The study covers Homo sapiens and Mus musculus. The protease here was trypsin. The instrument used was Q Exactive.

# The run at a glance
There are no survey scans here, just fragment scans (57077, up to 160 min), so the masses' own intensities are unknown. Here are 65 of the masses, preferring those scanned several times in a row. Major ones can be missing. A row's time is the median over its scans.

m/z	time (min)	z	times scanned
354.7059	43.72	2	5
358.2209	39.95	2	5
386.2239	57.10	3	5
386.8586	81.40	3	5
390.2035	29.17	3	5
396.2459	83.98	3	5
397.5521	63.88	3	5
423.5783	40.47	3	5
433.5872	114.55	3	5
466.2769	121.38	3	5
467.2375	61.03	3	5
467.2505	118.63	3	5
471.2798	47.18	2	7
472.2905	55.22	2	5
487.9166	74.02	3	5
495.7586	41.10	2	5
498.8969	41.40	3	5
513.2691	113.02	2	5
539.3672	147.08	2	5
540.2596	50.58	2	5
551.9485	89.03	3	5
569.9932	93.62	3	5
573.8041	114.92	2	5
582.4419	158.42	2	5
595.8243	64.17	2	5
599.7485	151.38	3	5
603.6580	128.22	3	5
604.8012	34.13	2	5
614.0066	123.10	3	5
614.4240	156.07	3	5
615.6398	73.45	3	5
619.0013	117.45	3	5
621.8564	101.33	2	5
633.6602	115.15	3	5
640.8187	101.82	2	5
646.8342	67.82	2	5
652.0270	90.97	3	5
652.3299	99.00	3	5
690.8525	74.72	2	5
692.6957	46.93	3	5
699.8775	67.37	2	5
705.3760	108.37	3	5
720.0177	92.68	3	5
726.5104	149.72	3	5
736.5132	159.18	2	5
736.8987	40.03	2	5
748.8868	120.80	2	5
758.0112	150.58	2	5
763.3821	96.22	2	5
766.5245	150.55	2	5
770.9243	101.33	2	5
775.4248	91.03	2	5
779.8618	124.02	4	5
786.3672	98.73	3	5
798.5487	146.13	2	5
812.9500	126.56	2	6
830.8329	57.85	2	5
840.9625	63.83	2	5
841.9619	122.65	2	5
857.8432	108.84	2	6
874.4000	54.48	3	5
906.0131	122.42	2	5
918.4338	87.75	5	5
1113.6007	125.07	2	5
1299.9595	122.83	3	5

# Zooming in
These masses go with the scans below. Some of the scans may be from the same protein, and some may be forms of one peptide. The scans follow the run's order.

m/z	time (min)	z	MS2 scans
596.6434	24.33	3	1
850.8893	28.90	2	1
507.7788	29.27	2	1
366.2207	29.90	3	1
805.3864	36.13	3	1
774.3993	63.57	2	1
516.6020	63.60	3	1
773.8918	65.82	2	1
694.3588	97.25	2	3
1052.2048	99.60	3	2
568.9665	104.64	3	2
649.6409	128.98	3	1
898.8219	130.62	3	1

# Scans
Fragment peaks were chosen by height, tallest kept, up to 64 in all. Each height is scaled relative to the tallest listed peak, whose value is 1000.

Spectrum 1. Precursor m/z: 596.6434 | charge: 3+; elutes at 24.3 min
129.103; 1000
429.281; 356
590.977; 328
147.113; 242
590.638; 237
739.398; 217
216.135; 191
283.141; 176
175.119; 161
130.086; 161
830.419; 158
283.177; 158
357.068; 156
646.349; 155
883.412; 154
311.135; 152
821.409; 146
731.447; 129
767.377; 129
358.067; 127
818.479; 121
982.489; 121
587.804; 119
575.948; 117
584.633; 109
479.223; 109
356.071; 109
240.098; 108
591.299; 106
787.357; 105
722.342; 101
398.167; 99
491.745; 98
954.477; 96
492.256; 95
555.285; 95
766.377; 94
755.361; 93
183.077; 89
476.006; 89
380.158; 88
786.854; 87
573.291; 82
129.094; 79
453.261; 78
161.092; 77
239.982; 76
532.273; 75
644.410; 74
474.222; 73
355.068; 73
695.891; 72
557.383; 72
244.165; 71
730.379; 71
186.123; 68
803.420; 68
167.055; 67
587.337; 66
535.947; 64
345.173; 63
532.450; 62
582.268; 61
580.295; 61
Peak assignments:
mz,ion
147.113,y1
429.281,y4
557.383,y5
644.410,y6
731.447,y7
818.479,y8
453.261,y9^2
646.349,y12^2
695.891,y13^2
739.398,y14^2
803.420,y16^2
183.077,b2
240.098,b3
311.135,b4
398.167,b5
883.412,b9
821.409,b17^2
129.103,y1-H2O
130.086,y1-NH3
573.291,y11-H2O^2
380.158,b5-H2O
479.223,b6-H2O
283.141,a4
590.638,prec-H2O^3
590.977,prec-NH3^3
186.123,int. GK
216.135,int. SK
283.177,int. KPG
474.222,int. KEES
Possible peptides:
#1 (pyro)-QAGASVKEESSSSKPGKK - 99%
From: WASH complex subunit 2A (WASHC2A, Q641Q2) (or a close relative)

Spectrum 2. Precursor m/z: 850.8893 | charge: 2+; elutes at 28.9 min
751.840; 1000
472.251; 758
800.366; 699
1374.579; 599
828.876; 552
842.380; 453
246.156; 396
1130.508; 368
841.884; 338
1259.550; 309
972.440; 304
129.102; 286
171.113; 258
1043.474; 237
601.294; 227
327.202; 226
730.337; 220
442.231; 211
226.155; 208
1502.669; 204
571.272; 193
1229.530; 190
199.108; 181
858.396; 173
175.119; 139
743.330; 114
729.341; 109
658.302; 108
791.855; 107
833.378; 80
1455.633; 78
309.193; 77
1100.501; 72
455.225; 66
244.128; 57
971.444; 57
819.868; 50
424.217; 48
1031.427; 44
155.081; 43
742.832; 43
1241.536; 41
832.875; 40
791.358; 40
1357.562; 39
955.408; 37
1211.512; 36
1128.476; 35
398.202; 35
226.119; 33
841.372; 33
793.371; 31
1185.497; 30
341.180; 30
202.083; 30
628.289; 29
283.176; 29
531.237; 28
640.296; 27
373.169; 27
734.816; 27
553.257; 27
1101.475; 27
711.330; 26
Peak assignments:
mz,ion
175.119,y1
246.156,y2
472.251,y4
601.294,y5
730.337,y6
858.396,y7
972.440,y8
1043.474,y9
1130.508,y10
1259.550,y11
1374.579,y12
1502.669,y13
751.840,y13^2
800.366,y14^2
199.108,b2
327.202,b3
442.231,b4
571.272,b5
658.302,b6
729.341,b7
971.444,b9
1229.530,b11
1455.633,b13
455.225,y4-NH3
841.372,y7-NH3
955.408,y8-NH3
1241.536,y11-H2O
1357.562,y12-NH3
742.832,y13-H2O^2
743.330,y13-NH3^2
791.358,y14-H2O^2
791.855,y14-NH3^2
309.193,b3-H2O
424.217,b4-H2O
553.257,b5-H2O
640.296,b6-H2O
711.330,b7-H2O
1211.512,b11-H2O
171.113,a2
841.884,prec-H2O^2
842.380,prec-NH3^2
226.155,int. PK
244.128,int. KD
341.180,int. PKD
373.169,int. KDE
628.289,int. PKDESA
Possible peptides:
#1 TPKDESANQEEPEAR - 99%
From: Vasodilator-stimulated phosphoprotein (VASP, P50552)

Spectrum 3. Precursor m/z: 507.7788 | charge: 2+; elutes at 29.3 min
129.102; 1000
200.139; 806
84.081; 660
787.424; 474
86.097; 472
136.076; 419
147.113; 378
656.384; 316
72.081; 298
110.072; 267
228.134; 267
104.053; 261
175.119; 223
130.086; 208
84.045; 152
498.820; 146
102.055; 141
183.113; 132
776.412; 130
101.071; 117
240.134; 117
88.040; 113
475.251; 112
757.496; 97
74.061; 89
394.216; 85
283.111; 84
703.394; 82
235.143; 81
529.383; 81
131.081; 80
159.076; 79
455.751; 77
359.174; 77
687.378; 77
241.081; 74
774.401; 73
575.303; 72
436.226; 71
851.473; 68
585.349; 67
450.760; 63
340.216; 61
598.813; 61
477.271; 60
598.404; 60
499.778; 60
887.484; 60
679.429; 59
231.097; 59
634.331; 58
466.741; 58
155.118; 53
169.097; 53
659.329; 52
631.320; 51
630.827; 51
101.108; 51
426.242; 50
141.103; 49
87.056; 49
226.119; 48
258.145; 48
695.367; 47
Peak assignments:
mz,ion
147.113,y1
585.349,y5
656.384,y6
787.424,y7
394.216,y7^2
450.760,y8^2
228.134,b2
359.174,b3
129.102,y1-H2O
130.086,y1-NH3
87.056,a1
200.139,a2
84.081,Imm-K-NH3
86.097,Imm-L/I
101.108,Imm-K
104.053,Imm-M
Possible peptides:
#1 NLMANRPAK - 99%
From: Adenomatous polyposis coli protein (APC, P25054)

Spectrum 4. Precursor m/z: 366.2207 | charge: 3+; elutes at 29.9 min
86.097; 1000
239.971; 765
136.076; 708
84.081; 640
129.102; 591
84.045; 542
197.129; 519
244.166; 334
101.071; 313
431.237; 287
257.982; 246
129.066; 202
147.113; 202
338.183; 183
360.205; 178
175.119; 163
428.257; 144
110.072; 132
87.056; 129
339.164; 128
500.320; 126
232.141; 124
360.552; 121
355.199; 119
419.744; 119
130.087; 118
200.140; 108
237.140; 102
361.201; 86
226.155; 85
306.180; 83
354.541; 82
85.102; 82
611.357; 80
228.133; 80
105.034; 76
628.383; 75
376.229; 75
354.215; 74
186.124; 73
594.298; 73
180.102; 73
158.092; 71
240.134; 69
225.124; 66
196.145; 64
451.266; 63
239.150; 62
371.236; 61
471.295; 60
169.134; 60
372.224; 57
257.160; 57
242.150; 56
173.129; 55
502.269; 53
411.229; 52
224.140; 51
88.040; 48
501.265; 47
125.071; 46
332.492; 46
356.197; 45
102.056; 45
Peak assignments:
mz,ion
147.113,y1
244.166,y2
372.224,y3
500.320,y4
628.383,y5
371.236,y6^2
428.257,y7^2
242.150,b2
356.197,b3
129.102,y1-H2O
130.087,y1-NH3
226.155,y2-H2O
355.199,y3-NH3
611.357,y5-NH3
306.180,y5-NH3^2
419.744,y7-NH3^2
224.140,b2-H2O
225.124,b2-NH3
338.183,b3-H2O
339.164,b3-NH3
451.266,b4-H2O
354.215,b6-H2O^2
101.071,a1
84.045,Imm-Q-NH3
84.081,Imm-K-NH3
86.097,Imm-L/I
87.056,Imm-N
Possible peptides:
#1 QINLQKQPK - 99%
From: Serine/threonine-protein kinase PAK 2 (PAK2, Q13177)

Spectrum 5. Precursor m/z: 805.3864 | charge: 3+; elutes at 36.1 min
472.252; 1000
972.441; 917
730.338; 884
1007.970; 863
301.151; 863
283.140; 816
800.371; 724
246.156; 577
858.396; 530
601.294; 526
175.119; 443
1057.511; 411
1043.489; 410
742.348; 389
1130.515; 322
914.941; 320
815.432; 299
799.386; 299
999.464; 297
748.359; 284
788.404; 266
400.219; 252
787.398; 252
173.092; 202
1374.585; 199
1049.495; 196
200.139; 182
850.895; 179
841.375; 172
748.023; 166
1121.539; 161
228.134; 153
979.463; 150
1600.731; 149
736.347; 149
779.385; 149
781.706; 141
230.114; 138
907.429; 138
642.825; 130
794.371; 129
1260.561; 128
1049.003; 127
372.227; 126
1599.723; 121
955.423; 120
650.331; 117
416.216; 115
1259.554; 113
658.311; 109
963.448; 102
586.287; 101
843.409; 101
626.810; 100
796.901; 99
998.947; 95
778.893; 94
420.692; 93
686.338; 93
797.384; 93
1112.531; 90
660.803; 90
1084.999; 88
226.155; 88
Compared with scan 2, this peptide measures about 713.37 Da heavier. The peaks in common include that scan's y6, y7, y8, y9, y10, y11, y12 and y14^2.
Peak assignments:
mz,ion
175.119,y1
246.156,y2
472.252,y4
601.294,y5
730.338,y6
858.396,y7
972.441,y8
1043.489,y9
1130.515,y10
1259.554,y11
1374.585,y12
1599.723,y14
800.371,y14^2
850.895,y15^2
914.941,y16^2
979.463,y17^2
1007.970,y18^2
1057.511,y19^2
1121.539,y20^2
748.023,y20^3
781.706,y21^3
173.092,b2
301.151,b3
400.219,b4
586.287,b6
815.432,b8
642.825,b12^2
686.338,b13^2
778.893,b15^2
907.429,b17^2
1084.999,b20^2
841.375,y7-NH3
420.692,y7-H2O^2
955.423,y8-NH3
999.464,y18-NH3^2
1049.003,y19-NH3^2
1112.531,y20-H2O^2
283.140,b3-H2O
963.448,b18-NH3^2
372.227,a4
799.386,prec-H2O^3
200.139,int. QV-CO
226.155,int. PK
228.134,int. QV
230.114,int. TQ
416.216,int. GEKT
748.359,y20^3 iso1
1260.561,y11 iso1
1600.731,y14 iso1
Possible peptides:
#1 ATQVGEKTPKDESANQEEPEAR - 99%
From: Vasodilator-stimulated phosphoprotein (VASP, P50552)

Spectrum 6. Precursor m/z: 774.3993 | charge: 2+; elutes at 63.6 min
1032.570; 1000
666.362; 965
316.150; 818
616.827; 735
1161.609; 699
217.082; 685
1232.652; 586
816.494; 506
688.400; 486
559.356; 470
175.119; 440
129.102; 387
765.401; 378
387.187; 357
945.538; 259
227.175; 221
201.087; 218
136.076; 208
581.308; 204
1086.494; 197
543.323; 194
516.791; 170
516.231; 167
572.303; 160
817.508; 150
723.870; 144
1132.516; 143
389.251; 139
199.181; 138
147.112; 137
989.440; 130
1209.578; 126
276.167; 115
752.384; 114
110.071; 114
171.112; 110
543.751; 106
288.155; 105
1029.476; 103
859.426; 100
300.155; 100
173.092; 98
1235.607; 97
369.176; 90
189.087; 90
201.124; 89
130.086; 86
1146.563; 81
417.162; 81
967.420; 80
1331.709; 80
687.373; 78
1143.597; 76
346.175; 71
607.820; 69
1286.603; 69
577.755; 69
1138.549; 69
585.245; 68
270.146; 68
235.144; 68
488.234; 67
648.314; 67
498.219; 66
Peak assignments:
mz,ion
175.119,y1
276.167,y2
389.251,y3
559.356,y5
688.400,y6
816.494,y7
945.538,y8
1032.570,y9
516.791,y9^2
1161.609,y10
581.308,y10^2
1232.652,y11
616.827,y11^2
1331.709,y12
666.362,y12^2
723.870,y13^2
217.082,b2
316.150,b3
387.187,b4
516.231,b5
989.440,b9
1143.597,y10-H2O
572.303,y10-H2O^2
607.820,y11-H2O^2
369.176,b4-H2O
498.219,b5-H2O
189.087,a2
288.155,a3
488.234,a5
765.401,prec-H2O^2
171.112,int. VA
173.092,int. AE-CO
199.181,int. LL-CO
201.087,int. AE
227.175,int. LL
300.155,int. VAE
417.162,int. AESE
Possible peptides:
#1 TDVAESEKEGLLTR - 99%
From: WASH complex subunit 2A (WASHC2A, Q641Q2) (or a close relative)

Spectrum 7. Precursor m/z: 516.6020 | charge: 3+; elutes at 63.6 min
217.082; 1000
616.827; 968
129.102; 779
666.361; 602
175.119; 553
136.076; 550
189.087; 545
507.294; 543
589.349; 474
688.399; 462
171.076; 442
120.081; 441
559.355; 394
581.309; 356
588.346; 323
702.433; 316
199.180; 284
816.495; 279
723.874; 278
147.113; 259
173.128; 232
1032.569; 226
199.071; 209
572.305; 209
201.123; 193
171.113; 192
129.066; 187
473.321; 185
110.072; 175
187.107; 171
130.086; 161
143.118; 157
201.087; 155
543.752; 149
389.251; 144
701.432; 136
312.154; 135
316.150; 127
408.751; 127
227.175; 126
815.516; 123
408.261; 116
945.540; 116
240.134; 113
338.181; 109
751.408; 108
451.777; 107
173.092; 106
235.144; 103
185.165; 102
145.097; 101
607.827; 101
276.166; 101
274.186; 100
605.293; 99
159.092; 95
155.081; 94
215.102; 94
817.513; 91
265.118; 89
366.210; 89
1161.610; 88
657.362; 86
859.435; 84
The same neutral mass as scan 6, in a different charge state and at about the same time. The peaks in common include scan 6's y7, y8, y9, y10, y10^2, y11^2, y12^2 and y13^2.
Peak assignments:
mz,ion
175.119,y1
276.166,y2
389.251,y3
559.355,y5
688.399,y6
816.495,y7
408.751,y7^2
945.540,y8
1032.569,y9
1161.610,y10
581.309,y10^2
616.827,y11^2
666.361,y12^2
723.874,y13^2
217.082,b2
316.150,b3
572.305,y10-H2O^2
607.827,y11-H2O^2
657.362,y12-H2O^2
199.071,b2-H2O
189.087,a2
143.118,int. VA-CO
171.113,int. VA
173.092,int. AE-CO
187.107,int. DV-CO
199.180,int. LL-CO
201.087,int. AE
215.102,int. DV
227.175,int. LL
Possible peptides:
#1 TDVAESEKEGLLTR - 99%
From: WASH complex subunit 2A (WASHC2A, Q641Q2) (or a close relative)

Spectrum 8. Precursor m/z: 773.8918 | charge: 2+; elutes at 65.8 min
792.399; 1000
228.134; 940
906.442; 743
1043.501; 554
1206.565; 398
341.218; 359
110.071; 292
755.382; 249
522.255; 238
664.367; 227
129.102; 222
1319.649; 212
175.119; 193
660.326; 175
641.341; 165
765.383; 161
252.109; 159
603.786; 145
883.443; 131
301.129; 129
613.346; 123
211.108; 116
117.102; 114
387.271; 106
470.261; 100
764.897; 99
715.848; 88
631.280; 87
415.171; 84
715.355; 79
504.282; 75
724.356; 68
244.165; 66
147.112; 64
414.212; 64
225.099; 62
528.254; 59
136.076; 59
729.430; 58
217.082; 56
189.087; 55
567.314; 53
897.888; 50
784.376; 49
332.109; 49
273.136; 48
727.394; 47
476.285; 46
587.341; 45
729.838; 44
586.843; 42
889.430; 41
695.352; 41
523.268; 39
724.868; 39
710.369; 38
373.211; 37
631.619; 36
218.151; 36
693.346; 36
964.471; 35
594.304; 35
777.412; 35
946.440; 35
Peak assignments:
mz,ion
175.119,y1
594.304,y5
695.352,y6
792.399,y7
906.442,y8
1043.501,y9
522.255,y9^2
1206.565,y10
603.786,y10^2
1319.649,y11
660.326,y11^2
724.356,y12^2
228.134,b2
341.218,b3
504.282,b4
641.341,b5
755.382,b6
715.355,y12-H2O^2
715.848,y12-NH3^2
211.108,b2-NH3
476.285,a4
613.346,a5
765.383,prec-NH3^2
252.109,int. HN
273.136,int. YH-CO
301.129,int. YH
414.212,int. IYH
415.171,int. YHN
528.254,int. IYHN
110.071,Imm-H
136.076,Imm-Y
Possible peptides:
#1 VQIYHNPTANSFR - 99%
From: Vasodilator-stimulated phosphoprotein (VASP, P50552)

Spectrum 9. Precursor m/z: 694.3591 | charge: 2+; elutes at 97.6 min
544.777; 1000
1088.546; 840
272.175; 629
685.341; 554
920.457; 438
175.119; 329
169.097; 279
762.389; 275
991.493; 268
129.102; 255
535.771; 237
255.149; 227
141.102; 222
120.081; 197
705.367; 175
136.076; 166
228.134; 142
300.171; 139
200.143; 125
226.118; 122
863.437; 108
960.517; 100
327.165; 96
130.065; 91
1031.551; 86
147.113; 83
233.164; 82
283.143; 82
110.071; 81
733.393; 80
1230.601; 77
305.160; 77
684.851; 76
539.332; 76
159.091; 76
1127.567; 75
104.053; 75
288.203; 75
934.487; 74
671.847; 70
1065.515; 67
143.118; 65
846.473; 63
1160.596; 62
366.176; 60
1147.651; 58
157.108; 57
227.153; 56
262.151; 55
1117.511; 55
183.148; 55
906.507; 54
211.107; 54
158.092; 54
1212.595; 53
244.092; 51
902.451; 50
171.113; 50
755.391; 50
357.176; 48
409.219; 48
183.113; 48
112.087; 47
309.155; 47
Peak assignments:
mz,ion
175.119,y1
262.151,y2
409.219,y3
705.367,y6
762.389,y7
863.437,y8
920.457,y9
991.493,y10
1088.546,y11
544.777,y11^2
300.171,b2
157.108,y1-H2O
158.092,y1-NH3
902.451,y9-H2O
535.771,y11-H2O^2
272.175,a2
141.102,int. PA-CO
169.097,int. PA
226.118,int. PQ
327.165,int. PAGT
112.087,Imm-R-NH3
120.081,Imm-F
159.091,Imm-W
Possible peptides:
#1 WLPAGTGPQAFSR - 99%
From: Vasodilator-stimulated phosphoprotein (VASP, P50552)

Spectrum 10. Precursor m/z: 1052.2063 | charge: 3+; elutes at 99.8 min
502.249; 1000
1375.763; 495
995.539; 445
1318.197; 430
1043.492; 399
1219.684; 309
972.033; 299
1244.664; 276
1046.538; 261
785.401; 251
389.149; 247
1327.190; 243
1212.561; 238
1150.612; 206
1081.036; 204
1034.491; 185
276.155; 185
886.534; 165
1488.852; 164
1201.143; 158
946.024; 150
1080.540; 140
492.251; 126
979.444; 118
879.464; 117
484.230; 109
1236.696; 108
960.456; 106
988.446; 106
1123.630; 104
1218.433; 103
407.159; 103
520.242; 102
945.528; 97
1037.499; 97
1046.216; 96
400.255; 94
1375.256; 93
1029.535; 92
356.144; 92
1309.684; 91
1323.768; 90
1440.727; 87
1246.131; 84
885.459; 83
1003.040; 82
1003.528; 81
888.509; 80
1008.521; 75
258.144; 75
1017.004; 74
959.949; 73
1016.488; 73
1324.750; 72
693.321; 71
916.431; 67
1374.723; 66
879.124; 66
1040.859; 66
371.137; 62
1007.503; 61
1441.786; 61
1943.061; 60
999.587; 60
Peak assignments:
mz,ion
276.155,y2
502.249,y4
785.401,y7
995.539,y9
1123.630,y10
1236.696,y11
1323.768,y12
1943.061,y18
972.033,y18^2
1029.535,y19^2
1150.612,y22^2
1201.143,y23^2
1244.664,y24^2
1318.197,y25^2
1374.723,y26^2
1008.521,y29^3
407.159,b4
520.242,b5
1212.561,b12
916.431,b18^2
959.949,b19^2
1016.488,b20^2
1080.540,b21^2
1327.190,b26^2
258.144,y2-H2O
1219.684,y11-NH3
1309.684,y25-NH3^2
389.149,b4-H2O
1007.503,b20-H2O^2
492.251,a5
1046.216,prec-H2O^3
1046.538,prec-NH3^3
356.144,int. PEE
960.456,b19^2 iso1
1081.036,b21^2 iso1
Possible peptides:
#1 MSSTIFSTGGKDPLSANHSLKPLPSVPEEK - 90%
From: Serine/threonine-protein kinase PAK 2 (PAK2, Q13177)

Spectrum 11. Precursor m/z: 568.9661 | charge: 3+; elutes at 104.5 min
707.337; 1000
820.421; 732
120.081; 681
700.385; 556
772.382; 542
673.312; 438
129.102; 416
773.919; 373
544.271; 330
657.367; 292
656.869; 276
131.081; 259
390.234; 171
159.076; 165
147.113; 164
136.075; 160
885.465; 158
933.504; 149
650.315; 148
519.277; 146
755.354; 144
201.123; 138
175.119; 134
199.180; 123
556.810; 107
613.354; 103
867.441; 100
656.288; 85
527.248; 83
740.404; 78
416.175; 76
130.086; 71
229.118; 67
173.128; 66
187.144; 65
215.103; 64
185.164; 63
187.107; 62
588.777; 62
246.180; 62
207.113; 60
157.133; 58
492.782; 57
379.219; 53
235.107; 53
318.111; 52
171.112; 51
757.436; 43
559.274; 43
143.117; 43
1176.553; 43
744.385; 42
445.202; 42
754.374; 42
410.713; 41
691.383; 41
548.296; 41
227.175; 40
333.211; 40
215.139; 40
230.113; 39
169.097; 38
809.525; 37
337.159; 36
Peak assignments:
mz,ion
147.113,y1
246.180,y2
333.211,y3
390.234,y4
519.277,y5
650.315,y6
707.337,y7
820.421,y8
410.713,y8^2
933.504,y9
229.118,b2
559.274,b5
673.312,b6
337.159,b6^2
772.382,b7
885.465,b8
129.102,y1-H2O
130.086,y1-NH3
187.107,y4-NH3^2
656.288,b6-NH3
754.374,b7-H2O
755.354,b7-NH3
201.123,a2
744.385,a7
143.117,int. LG-CO
171.112,int. LG
199.180,int. LL-CO
227.175,int. LL
318.111,int. GME
416.175,int. SDNV
445.202,int. KSDN
Possible peptides:
#1 DIKSDNVLLGMEGSVK - 99%
From: Serine/threonine-protein kinase PAK 2 (PAK2, Q13177)

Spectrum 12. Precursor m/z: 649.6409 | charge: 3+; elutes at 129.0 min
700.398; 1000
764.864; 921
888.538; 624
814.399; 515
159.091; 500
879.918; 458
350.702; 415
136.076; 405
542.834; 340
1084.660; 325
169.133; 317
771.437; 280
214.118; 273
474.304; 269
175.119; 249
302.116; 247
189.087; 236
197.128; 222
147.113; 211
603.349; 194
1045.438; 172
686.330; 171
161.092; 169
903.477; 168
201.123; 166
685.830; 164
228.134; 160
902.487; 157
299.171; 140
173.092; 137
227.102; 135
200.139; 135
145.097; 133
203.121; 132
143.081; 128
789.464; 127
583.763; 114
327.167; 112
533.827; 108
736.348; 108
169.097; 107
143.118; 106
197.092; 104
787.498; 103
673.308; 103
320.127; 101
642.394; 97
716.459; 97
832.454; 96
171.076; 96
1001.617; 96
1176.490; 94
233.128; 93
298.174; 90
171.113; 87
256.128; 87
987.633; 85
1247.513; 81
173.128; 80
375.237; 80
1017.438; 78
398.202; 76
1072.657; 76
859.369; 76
Peak assignments: none made
Possible peptides: none found

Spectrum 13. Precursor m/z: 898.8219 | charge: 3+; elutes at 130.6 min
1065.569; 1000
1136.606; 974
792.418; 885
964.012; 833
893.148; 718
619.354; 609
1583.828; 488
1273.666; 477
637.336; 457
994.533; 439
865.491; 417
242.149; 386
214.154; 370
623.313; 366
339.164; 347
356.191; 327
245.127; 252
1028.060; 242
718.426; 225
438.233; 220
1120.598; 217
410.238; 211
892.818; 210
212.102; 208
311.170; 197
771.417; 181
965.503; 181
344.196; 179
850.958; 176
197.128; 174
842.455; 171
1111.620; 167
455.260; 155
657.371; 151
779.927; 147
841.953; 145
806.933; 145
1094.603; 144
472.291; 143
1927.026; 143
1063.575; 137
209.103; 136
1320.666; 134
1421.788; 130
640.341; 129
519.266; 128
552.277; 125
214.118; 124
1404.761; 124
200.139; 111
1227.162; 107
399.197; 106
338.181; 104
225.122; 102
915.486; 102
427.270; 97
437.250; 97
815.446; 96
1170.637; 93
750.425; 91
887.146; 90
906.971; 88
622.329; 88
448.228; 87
Peak assignments:
mz,ion
619.354,y5
718.426,y6
994.533,y8
1065.569,y9
1136.606,y10
1273.666,y11
637.336,y11^2
1583.828,y14
792.418,y14^2
841.953,y15^2
1927.026,y17
964.012,y17^2
1028.060,y18^2
1063.575,y19^2
1120.598,y20^2
1227.162,y22^2
242.149,b2
356.191,b3
455.260,b4
640.341,b6
865.491,b8
1111.620,b10
1421.788,b13
779.927,b14^2
815.446,b15^2
850.958,b16^2
915.486,b17^2
225.122,b2-NH3
338.181,b3-H2O
339.164,b3-NH3
437.250,b4-H2O
438.233,b4-NH3
552.277,b5-NH3
622.329,b6-H2O
623.313,b6-NH3
750.425,b7-H2O
1094.603,b10-NH3
1404.761,b13-NH3
771.417,b14-NH3^2
806.933,b15-NH3^2
842.455,b16-NH3^2
906.971,b17-NH3^2
214.154,a2
892.818,prec-H2O^3
893.148,prec-NH3^3
197.128,int. VP
200.139,int. AK
209.103,int. HA
212.102,int. PN
214.118,int. NV
245.127,int. PF
311.170,int. VPN
344.196,int. PFV
399.197,int. NVNA
410.238,int. VPNV
448.228,int. PNVH
472.291,int. KPFV
519.266,int. PNVHA
Possible peptides:
#1 QLNVNAKPFVPNVHAAEFVPSFLR - 99%
From: Isoform 2 of Eukaryotic peptide chain release factor GTP-binding subunit ERF3A (GSPT1, P15170-2) (or a close relative)

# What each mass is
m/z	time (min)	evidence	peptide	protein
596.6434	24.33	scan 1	(pyro)-QAGASVKEESSSSKPGKK	WASHC2A (or a close relative)
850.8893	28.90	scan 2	TPKDESANQEEPEAR	VASP
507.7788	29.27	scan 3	NLMANRPAK	APC
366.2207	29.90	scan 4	QINLQKQPK	PAK2
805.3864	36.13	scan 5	ATQVGEKTPKDESANQEEPEAR	VASP
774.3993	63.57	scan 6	TDVAESEKEGLLTR	WASHC2A (or a close relative)
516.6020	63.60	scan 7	TDVAESEKEGLLTR	WASHC2A (or a close relative)
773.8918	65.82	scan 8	VQIYHNPTANSFR	VASP
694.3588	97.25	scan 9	WLPAGTGPQAFSR	VASP
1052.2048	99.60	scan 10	MSSTIFSTGGKDPLSANHSLKPLPSVPEEK	PAK2
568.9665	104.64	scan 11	DIKSDNVLLGMEGSVK	PAK2
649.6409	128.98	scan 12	unknown	-
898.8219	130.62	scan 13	QLNVNAKPFVPNVHAAEFVPSFLR	GSPT1 (or a close relative)

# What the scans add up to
- Scans 1, 6 and 7: 2 peptides of WASH complex subunit 2A (WASHC2A, Q641Q2). These scans cover residues 386-403 and 758-771 of its 1341 residues. Each could also come from a close relative.
- Scans 2, 5, 8 and 9: 4 peptides of Vasodilator-stimulated phosphoprotein (VASP, P50552). These scans cover residues 23-48 and 277-298 of its 380 residues.
- Scans 4, 10 and 11: 3 peptides of Serine/threonine-protein kinase PAK 2 (PAK2, Q13177). These scans cover residues 18-47, 279-287 and 368-383 of its 524 residues.